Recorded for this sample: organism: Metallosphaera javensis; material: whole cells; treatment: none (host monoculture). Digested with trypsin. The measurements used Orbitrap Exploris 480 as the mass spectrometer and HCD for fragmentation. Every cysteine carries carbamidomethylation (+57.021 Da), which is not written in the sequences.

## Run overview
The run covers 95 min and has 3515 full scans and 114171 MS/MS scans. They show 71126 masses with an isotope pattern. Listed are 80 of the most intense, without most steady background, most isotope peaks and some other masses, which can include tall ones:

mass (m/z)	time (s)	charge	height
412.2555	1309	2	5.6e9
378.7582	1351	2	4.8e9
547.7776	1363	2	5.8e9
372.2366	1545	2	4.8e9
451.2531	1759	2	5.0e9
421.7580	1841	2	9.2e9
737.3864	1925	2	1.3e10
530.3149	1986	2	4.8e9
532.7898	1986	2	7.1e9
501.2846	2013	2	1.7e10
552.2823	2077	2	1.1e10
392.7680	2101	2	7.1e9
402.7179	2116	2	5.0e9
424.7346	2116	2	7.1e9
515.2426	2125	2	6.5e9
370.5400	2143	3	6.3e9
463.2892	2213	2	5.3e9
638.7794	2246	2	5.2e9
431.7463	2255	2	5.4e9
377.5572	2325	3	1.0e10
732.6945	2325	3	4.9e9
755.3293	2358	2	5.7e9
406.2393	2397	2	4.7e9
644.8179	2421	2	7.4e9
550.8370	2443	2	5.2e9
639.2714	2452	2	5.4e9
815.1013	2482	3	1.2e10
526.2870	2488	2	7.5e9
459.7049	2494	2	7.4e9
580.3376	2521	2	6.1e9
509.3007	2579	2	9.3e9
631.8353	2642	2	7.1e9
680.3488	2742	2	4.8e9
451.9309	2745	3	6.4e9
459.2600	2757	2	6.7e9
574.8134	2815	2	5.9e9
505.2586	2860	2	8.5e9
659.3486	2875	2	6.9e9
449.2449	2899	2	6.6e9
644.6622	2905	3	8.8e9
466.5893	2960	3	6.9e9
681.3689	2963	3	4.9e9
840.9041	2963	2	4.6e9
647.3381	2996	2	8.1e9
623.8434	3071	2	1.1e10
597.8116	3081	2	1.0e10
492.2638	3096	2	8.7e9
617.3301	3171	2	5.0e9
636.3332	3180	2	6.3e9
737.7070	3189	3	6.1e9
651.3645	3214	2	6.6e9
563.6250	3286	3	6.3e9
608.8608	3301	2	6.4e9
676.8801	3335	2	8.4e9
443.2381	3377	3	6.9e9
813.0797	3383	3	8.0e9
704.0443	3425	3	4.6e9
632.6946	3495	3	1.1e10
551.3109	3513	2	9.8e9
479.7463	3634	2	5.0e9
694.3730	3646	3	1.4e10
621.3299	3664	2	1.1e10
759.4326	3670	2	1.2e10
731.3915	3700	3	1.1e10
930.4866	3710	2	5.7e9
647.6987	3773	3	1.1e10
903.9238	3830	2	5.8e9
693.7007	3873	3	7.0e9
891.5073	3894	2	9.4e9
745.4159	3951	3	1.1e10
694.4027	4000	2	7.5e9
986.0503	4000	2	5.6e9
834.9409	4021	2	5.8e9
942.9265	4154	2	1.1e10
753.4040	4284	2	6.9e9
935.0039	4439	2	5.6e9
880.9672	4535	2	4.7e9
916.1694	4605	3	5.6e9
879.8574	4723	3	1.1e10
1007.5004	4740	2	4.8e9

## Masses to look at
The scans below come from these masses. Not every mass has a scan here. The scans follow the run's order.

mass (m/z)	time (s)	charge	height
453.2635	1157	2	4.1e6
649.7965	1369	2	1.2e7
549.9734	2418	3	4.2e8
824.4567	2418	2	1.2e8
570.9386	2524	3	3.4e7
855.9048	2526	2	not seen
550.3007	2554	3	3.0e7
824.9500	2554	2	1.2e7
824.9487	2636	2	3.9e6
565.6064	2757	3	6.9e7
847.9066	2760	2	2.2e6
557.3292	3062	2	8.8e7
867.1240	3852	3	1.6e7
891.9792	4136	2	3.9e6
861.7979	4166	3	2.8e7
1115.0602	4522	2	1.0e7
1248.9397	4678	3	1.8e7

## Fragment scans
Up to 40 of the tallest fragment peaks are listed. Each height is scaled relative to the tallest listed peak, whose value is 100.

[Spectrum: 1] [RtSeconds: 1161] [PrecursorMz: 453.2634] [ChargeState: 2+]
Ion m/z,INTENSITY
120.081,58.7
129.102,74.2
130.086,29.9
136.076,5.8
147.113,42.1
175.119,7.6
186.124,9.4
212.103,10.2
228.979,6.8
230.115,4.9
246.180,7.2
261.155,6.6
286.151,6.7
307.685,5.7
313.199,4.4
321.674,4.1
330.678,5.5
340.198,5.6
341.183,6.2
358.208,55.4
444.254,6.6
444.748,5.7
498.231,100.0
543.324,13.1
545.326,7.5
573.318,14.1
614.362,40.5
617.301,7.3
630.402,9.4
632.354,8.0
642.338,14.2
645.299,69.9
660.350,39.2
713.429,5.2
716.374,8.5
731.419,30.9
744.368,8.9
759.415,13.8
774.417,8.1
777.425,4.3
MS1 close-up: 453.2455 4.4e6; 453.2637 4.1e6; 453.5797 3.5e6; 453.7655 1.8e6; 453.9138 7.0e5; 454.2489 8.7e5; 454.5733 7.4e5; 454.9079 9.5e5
Sequence: RVGPYSVK
Match probability: 99%
Other possibilities: none found
Fragment annotation:
y1-H2O 129.102
y1 147.113
b6 660.350
y7-H2O 731.419
y1-NH3 130.086
b6-H2O 642.338
b5 573.318
b7 759.415
a6 632.354
y2 246.180
parent-H2O++ 444.254
immonium Y 136.076
parent-NH3++ 444.748
b6++ 330.678
b3 313.199
b6-H2O++ 321.674
Looks chimeric with: REPDFVAGKPNK (3+, m/z 453.25): y2 261.155, b2 286.151, y3 358.208, b4 498.231, y5 543.324, y6 614.362, b5 645.299, y7 713.429, b6 744.368

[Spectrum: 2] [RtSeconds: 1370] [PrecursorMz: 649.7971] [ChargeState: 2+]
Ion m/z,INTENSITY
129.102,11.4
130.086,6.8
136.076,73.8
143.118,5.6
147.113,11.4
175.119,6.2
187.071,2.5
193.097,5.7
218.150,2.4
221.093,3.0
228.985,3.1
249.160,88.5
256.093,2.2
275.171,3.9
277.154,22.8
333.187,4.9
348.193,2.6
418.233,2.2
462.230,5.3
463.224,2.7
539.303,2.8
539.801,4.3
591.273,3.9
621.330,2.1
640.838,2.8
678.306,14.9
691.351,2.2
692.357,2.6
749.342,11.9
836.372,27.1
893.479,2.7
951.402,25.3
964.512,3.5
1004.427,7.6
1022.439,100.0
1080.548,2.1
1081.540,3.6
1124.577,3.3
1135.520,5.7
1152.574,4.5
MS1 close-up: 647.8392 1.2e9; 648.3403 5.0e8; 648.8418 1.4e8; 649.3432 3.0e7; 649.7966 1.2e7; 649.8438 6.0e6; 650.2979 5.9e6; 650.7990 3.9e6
Sequence: YIADSASEEASR
Match probability: 99%
Other possibilities: none found
Fragment annotation:
y10 1022.439
a2 249.160
immonium Y 136.076
y8 836.372
y9 951.402
b2 277.154
y6 678.306
y7 749.342
y10-H2O 1004.427
y1 175.119
y11 1135.520
y4 462.230
y3 333.187
y5 591.273
b4 463.224
b3 348.193
int AD 187.071

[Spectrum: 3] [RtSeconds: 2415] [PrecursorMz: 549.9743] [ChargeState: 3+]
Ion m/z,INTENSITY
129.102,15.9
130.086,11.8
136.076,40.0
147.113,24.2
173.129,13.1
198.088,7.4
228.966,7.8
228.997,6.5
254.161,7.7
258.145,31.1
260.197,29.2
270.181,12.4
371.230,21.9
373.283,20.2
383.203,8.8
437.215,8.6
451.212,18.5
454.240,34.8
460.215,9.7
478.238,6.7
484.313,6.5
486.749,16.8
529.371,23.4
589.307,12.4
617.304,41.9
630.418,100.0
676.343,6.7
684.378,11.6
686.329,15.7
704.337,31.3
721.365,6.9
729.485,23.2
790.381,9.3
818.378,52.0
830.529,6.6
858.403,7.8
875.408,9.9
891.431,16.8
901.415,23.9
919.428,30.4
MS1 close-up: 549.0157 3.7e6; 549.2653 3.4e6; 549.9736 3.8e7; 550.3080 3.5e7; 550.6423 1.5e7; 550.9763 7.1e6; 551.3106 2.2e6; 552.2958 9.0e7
Sequence: RPEAYSNTVTGVLLK
Match probability: 99%
Other possibilities: none found
Fragment annotation:
y6 630.418
b7 818.378
b5 617.304
immonium Y 136.076
b4 454.240
b6 704.337
int VTG 258.145
b8 919.428
y2 260.197
y1 147.113
b8-H2O 901.415
y5 529.371
y7 729.485
int TGVL 371.230
y3 373.283
b8-H2O++ 451.212
a8 891.431
y1-H2O 129.102
b6-H2O 686.329
int GVL 270.181
a5 589.307
y1-NH3 130.086
b8++ 460.215
a7 790.381
b3 383.203
b4-NH3 437.215
b2 254.161
a6 676.343
y8 830.529

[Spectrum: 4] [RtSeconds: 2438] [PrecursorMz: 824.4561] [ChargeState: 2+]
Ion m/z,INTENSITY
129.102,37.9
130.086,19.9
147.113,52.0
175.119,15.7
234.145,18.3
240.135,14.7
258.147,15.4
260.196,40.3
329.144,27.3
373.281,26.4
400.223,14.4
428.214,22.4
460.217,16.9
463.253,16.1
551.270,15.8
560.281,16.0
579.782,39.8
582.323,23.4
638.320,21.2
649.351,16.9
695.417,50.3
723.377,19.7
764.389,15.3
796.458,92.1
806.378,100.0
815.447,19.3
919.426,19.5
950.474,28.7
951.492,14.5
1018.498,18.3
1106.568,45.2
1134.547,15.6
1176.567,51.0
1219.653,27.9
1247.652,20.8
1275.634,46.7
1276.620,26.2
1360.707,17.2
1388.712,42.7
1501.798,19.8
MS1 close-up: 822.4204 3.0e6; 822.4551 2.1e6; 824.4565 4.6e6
Same neutral mass as scan 3, in a different charge state and at about the same time. Shared peaks include scan 3's b8, b8++, y1, y2 and y3.
Sequence: RPEAYSNTVTGVLLK
Match probability: 99%
Other possibilities: none found
Fragment annotation:
y1 147.113
b11 1176.567
b12 1275.634
b13 1388.712
y2 260.196
b11-H2O++ 579.782
y1-H2O 129.102
y3 373.281
b12++ 638.320
y1-NH3 130.086
b14 1501.798
b8 919.426
parent-H2O++ 815.447
b9 1018.498
b8++ 460.217
b10++ 560.281
b10-H2O++ 551.270
int VTG 258.147
int VTG-H2O 240.135

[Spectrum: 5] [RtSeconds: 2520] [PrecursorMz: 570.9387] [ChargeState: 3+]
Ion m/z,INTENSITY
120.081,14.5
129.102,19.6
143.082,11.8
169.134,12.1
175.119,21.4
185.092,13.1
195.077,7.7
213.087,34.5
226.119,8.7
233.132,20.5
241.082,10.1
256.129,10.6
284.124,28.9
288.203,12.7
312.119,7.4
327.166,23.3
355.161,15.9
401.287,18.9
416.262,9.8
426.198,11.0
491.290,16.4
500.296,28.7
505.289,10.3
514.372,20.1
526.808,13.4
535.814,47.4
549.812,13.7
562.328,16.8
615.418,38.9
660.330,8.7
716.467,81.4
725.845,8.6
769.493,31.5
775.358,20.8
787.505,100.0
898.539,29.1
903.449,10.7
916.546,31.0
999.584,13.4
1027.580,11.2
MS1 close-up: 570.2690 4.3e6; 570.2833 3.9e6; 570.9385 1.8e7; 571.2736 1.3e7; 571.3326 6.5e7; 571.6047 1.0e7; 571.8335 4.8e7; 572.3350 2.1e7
Sequence: M(ox)IGDFEVKDEDLAGR
Match probability: 90%
Other possibilities: none found
Fragment annotation:
y1 175.119
y7 775.358
a2 233.132
immonium F 120.081
y8 903.449
y4 416.262
y6 660.330
y13++ 725.845

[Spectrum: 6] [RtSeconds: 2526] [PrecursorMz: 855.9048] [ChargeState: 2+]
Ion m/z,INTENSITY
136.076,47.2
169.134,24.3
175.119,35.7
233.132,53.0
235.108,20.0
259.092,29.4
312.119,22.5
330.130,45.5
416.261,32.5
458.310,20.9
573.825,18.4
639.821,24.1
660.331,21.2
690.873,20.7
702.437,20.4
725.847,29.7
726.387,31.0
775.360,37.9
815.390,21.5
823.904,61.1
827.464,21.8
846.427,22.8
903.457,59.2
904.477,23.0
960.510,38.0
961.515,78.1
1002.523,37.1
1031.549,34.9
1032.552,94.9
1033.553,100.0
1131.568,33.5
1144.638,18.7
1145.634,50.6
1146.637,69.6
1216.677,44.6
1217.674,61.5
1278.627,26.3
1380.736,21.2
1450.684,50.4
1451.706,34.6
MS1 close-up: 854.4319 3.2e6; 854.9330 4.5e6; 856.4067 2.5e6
The same neutral mass as scan 5, at another charge and at about the same time. Shared peaks include that scan's y1, y4, y6, y7, y8 and y13++.
Sequence: M(ox)IGDFEVKDEDLAGR
Match probability: 99%
Other possibilities: none found
Fragment annotation:
parent-CH4SO++ 823.904
y8 903.457
a2 233.132
y13 1450.684
y7 775.360
y9 1002.523
y1 175.119
y10 1131.568
y4 416.261
y13++ 725.847
y11 1278.627
y11++ 639.821
y6 660.331

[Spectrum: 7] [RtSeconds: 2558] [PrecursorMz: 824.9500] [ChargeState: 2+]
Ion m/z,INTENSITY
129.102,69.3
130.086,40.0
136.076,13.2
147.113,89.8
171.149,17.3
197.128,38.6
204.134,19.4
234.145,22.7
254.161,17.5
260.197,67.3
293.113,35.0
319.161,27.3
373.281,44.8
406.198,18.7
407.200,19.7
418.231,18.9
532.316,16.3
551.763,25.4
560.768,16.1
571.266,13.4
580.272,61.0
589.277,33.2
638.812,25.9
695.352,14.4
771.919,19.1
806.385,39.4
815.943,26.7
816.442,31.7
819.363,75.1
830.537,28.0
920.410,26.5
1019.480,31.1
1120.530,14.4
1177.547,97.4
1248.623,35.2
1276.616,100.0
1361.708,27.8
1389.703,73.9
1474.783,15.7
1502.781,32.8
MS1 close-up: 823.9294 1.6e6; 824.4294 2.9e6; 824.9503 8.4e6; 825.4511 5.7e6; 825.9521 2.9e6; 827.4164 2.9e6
Compared with scan 3, the neutral mass is about 0.98 Da heavier. Shared peaks include that scan's b2, y1, y2, y3 and y8. Moved by the same mass: scan 3's b7 to 819.363, b8 to 920.410.
Sequence: RPEAYSN(deam)TVTGVLLK
Match probability: 98%
Other possibilities: none found
Fragment annotation:
b12 1276.616
b11 1177.547
y1 147.113
b7 819.363
b13 1389.703
y1-H2O 129.102
y2 260.197
b11-H2O++ 580.272
y3 373.281
y1-NH3 130.086
a12 1248.623
b11++ 589.277
b14 1502.781
parent-NH3++ 816.442
b9 1019.480
y8 830.537
a13 1361.708
parent-H2O++ 815.943
b8 920.410
b12++ 638.812
b10-H2O++ 551.763
b2 254.161
b10++ 560.768
y14-H2O 1474.783
b10 1120.530
b13++ 695.352
immonium Y 136.076

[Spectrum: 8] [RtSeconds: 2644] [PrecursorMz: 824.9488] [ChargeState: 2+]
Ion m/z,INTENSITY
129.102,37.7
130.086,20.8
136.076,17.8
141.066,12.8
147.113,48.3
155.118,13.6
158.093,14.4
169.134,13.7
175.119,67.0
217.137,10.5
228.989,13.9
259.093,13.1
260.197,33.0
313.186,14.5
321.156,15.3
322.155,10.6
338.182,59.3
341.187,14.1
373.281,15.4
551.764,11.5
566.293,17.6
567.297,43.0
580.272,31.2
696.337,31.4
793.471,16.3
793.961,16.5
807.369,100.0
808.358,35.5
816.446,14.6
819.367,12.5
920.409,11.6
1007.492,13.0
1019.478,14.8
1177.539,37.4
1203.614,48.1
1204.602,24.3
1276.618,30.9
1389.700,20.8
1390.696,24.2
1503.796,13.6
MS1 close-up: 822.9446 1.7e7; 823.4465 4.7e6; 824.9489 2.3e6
Same precursor as scan 7. Shared peaks include scan 7's b8, b9, b11, b12, b13, y1, y2 and y3.
Sequence: RPEAYSN(deam)TVTGVLLK
Match probability: 90%
Other possibilities: none found
Fragment annotation:
y1 147.113
y1-H2O 129.102
b11 1177.539
y2 260.197
b11-H2O++ 580.272
b12 1276.618
b13 M+1 1390.696
b13 1389.700
y1-NH3 130.086
immonium Y 136.076
y3 373.281
b9 1019.478
b7 819.367
b8 920.409
b10-H2O++ 551.764

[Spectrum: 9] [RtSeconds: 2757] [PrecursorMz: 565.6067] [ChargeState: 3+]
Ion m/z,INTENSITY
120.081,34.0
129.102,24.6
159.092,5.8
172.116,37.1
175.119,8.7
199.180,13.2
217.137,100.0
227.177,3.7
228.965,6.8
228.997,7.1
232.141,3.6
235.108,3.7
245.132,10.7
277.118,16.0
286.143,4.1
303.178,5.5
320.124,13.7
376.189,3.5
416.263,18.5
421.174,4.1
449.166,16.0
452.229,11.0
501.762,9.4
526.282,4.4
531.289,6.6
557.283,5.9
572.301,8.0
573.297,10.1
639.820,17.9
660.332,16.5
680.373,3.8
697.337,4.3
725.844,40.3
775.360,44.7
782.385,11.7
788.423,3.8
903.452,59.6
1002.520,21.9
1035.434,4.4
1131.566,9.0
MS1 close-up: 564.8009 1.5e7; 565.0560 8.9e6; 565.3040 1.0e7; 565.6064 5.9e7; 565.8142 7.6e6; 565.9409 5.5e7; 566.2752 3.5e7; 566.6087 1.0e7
Relative to scan 5, this peptide measures about 16.00 Da lighter. Recurring here: that scan's y1, y4, y6, y7, y8 and y13++.
Sequence: MIGDFEVKDEDLAGR
Match probability: 99%
Other possibilities: none found
Fragment annotation:
a2 217.137
y8 903.452
y7 775.360
y13++ 725.844
immonium F 120.081
y9 1002.520
y4 416.263
y11++ 639.820
y6 660.332
int FE 277.118
int GDFE 449.166
int GDF 320.124
y14++ 782.385
y8++ 452.229
b2 245.132
y9++ 501.762
y10 1131.566
y1 175.119
y5 531.289
y10-H2O++ 557.283
y3 303.178
y12++ 697.337
y2 232.141
int FEV 376.189

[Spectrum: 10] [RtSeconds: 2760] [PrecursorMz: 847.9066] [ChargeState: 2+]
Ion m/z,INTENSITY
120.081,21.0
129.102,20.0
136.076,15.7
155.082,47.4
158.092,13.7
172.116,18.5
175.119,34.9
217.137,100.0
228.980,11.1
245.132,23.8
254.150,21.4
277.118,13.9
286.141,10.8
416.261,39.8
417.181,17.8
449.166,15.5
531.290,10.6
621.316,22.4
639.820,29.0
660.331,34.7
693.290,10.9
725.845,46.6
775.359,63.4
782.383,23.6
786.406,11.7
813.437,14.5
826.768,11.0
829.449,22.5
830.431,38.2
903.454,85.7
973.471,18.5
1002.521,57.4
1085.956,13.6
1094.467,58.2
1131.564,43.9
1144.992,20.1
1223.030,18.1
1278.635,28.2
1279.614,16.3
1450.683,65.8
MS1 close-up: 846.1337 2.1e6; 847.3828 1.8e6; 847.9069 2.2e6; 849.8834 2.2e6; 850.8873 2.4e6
Same neutral mass as scan 9, at another charge and at about the same time. The peaks in common include that scan's y6, y7, y8, y9, y10, y11++, y13++ and y14++.
Sequence: MIGDFEVKDEDLAGR
Match probability: 99%
Other possibilities: none found
Fragment annotation:
a2 217.137
y8 903.454
y13 1450.683
y7 775.359
y9 1002.521
y13++ 725.845
y10 1131.564
y4 416.261
y1 175.119
y6 660.331
y11++ 639.820
y11 1278.635
b2 245.132
y14++ 782.383
immonium F 120.081
b4 417.181
int GDFE 449.166
int FE 277.118
y1-NH3 158.092
b6 693.290
int IGD 286.141
y5 531.290

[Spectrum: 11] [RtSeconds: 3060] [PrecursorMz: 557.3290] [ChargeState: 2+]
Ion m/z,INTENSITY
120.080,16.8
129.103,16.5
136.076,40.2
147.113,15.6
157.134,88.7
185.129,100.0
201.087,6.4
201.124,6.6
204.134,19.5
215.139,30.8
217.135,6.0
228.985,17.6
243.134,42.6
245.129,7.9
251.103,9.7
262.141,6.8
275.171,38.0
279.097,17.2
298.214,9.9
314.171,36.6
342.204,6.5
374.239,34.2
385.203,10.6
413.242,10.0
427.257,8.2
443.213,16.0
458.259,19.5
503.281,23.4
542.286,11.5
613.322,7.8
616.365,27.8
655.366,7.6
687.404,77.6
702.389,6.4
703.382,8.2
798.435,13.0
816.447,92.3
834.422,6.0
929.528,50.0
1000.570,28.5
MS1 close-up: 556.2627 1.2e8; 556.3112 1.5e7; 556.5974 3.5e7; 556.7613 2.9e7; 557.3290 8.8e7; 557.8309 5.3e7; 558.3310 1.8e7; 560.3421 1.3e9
Sequence: LAIEALEVAGK
Match probability: 99%
Other possibilities: none found
Fragment annotation:
b2 185.129
y8 816.447
a2 157.134
y7 687.404
y9 929.528
int IE 243.134
y3 275.171
int AIE 314.171
y4 374.239
int IE-CO 215.139
y10 1000.570
y6 616.365
y5 503.281
y2 204.134
y1-H2O 129.103
int EALE 443.213
y1 147.113
y8-H2O 798.435
int ALEV 413.242
b3 298.214
b4 427.257
int LEV 342.204
int EA 201.087

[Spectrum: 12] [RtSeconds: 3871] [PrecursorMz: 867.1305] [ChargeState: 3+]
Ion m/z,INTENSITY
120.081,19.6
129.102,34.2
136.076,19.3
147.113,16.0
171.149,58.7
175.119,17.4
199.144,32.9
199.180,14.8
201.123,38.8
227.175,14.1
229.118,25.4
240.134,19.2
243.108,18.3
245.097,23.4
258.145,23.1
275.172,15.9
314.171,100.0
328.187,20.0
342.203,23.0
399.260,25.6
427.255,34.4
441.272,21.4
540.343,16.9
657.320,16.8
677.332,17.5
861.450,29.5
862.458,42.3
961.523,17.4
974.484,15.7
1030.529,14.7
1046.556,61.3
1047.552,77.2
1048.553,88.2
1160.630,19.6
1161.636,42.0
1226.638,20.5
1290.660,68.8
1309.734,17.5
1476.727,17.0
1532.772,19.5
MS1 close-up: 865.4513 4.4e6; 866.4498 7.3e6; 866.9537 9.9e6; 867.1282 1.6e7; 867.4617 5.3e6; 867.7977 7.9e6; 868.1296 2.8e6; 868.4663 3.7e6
Sequence: VVDILINAE(me)K(me)GEPM(ox)PSTMELIQK
Match probability: 25%
Other possibilities: VVDILINAEK(me)GE(me)PM(ox)PSTMELIQK, 5%
The fragments leave the site open.
Fragment annotation for the leading candidate:
b3 314.171
y9 M+2 1048.553
y9 M+1 1047.552
y9 1046.556
a2 171.149
int DI-CO 201.123
b4 427.255
y1-H2O 129.102
b2 199.144
parent-NH3+++ 861.450
a4 399.260
int DI 229.118
int PM(ox) 245.097
y2-NH3 258.145
int DIL 342.203
int VDIL 441.272
y11-CH4SO 1226.638
int VDI 328.187
b12 1309.734
b5 540.343
y1 147.113
y2 275.172
int IL-CO 199.180
y18++ 1030.529
int IL 227.175

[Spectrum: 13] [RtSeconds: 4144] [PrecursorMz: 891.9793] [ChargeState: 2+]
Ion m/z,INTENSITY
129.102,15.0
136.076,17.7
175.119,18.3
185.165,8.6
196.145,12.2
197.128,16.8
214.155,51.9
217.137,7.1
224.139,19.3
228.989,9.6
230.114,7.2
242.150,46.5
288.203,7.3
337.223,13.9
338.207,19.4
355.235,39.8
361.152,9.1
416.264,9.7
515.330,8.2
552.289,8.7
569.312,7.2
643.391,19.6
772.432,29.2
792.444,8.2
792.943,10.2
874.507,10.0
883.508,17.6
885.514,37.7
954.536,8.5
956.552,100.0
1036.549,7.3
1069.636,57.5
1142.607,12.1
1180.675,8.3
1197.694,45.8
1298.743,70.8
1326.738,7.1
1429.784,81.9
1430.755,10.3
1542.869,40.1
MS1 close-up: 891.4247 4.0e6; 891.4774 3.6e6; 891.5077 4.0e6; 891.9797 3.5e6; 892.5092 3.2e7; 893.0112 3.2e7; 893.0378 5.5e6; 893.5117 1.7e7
Sequence: ALDYAIVSSTLNVM(ox)IR via the M+1 peak
Match probability: 30%
Other possibilities: QWGRIFFLSSWTVR, 25%
Different peptides fit this precursor.
Fragment annotation for the leading candidate:
y8-CH4SO 885.514
y1 175.119
immonium Y 136.076
b14-CH4SO 1430.755
y2 288.203
y9 1036.549

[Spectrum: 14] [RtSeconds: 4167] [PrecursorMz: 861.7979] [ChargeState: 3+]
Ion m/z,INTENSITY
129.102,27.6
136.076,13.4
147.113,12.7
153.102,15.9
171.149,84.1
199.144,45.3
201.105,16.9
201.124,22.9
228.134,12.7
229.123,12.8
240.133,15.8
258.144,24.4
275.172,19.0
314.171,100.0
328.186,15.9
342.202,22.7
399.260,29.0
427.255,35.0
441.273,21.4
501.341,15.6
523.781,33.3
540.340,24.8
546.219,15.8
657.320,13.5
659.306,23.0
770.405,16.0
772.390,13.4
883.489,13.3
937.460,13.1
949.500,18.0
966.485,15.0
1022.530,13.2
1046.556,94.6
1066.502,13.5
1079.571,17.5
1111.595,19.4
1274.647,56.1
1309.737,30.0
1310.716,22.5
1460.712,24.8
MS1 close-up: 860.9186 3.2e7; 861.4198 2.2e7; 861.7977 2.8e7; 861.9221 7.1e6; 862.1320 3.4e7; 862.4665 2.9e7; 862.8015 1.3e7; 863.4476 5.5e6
Sequence: VVDILINAE(me)K(me)GEPMPSTMELIQK
Match probability: 80%
Other possibilities: none found
Fragment annotation:
b3 314.171
y9 1046.556
a2 171.149
y11 1274.647
b2 199.144
b4 427.255
y9++ 523.781
b12 1309.737
a4 399.260
y1-H2O 129.102
b5 540.340
y13 1460.712
y2-NH3 258.144
int PSTMEL 659.306
int DIL 342.202
int VDIL 441.273
y2 275.172
y8 949.500
int VDI 328.186
int PSTME 546.219
y4 501.341
y18++ 1022.530
y1 147.113
int IN 228.134

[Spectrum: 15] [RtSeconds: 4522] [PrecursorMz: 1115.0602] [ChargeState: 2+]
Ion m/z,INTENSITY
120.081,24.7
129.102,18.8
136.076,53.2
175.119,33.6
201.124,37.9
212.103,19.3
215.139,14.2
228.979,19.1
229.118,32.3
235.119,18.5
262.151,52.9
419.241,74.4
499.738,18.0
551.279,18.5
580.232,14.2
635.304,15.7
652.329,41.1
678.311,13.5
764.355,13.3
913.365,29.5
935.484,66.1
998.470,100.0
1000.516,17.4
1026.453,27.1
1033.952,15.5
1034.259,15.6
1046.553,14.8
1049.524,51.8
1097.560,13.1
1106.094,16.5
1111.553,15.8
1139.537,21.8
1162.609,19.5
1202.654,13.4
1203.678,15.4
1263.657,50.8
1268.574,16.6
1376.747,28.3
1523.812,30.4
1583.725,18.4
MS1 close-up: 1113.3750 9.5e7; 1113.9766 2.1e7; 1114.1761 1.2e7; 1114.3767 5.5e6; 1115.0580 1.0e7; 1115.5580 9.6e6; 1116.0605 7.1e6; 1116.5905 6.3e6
Sequence: DIEGAGYFITINPSVTFQEK
Match probability: 90%
Other possibilities: none found
Fragment annotation:
y8 935.484
immonium Y 136.076
y9 1049.524
y11 1263.657
y5 652.329
a2 201.124
b2 229.118
y13 1523.812
y12 1376.747
immonium F 120.081
y10 1162.609
int NP 212.103
y1-H2O 129.102
y4 551.279
y5-NH3 635.304
int IT 215.139

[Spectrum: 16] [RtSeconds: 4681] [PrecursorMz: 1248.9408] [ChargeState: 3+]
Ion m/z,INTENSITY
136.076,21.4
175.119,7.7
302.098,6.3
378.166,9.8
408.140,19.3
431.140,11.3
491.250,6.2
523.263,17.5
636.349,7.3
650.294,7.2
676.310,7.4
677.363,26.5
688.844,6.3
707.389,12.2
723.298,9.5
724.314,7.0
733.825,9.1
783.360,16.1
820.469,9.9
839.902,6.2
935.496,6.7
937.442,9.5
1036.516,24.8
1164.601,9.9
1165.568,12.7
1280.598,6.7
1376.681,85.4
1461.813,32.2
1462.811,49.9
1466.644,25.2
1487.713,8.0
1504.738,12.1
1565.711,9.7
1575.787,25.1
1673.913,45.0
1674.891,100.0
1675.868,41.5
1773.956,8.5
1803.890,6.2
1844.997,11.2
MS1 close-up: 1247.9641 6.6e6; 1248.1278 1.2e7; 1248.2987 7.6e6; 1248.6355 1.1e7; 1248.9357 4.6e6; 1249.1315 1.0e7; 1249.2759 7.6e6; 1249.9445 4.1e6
Sequence: FPQNYSSLVEDADVLYVDIAQPDQTDIAIYNAR via the M+1 peak
Match probability: 95%
Other possibilities: none found
Fragment annotation:
y12 1376.681
b13 1466.644
y14 1575.787
b9 1036.516
immonium Y 136.076
y4 523.263
y6 707.389
y13 1504.738
int EDAD 431.140
y10 1164.601
y7 820.469
int YVD 378.166
b14 1565.711
b8 937.442
y13-NH3 1487.713
y1 175.119
y5 636.349
b5 650.294
y8 935.496
y12++ 688.844
int DAD 302.098
int DVLY 491.250
y16 1803.890

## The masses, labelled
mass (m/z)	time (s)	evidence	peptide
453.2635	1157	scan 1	RVGPYSVK
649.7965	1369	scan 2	YIADSASEEASR
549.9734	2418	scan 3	RPEAYSNTVTGVLLK
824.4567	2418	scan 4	RPEAYSNTVTGVLLK
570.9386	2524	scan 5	M(ox)IGDFEVKDEDLAGR
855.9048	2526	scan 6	M(ox)IGDFEVKDEDLAGR
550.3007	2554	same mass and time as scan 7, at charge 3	RPEAYSN(deam)TVTGVLLK
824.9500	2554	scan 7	RPEAYSN(deam)TVTGVLLK
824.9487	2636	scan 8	RPEAYSN(deam)TVTGVLLK
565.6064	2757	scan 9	MIGDFEVKDEDLAGR
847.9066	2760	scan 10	MIGDFEVKDEDLAGR
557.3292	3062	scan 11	LAIEALEVAGK
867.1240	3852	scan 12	VVDILINAE(me)K(me)GEPM(ox)PSTMELIQK (only a guess)
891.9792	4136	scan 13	ALDYAIVSSTLNVM(ox)IR via the M+1 peak (only a guess)
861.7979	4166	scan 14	VVDILINAE(me)K(me)GEPMPSTMELIQK (uncertain)
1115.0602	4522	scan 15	DIEGAGYFITINPSVTFQEK
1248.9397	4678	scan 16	FPQNYSSLVEDADVLYVDIAQPDQTDIAIYNAR via the M+1 peak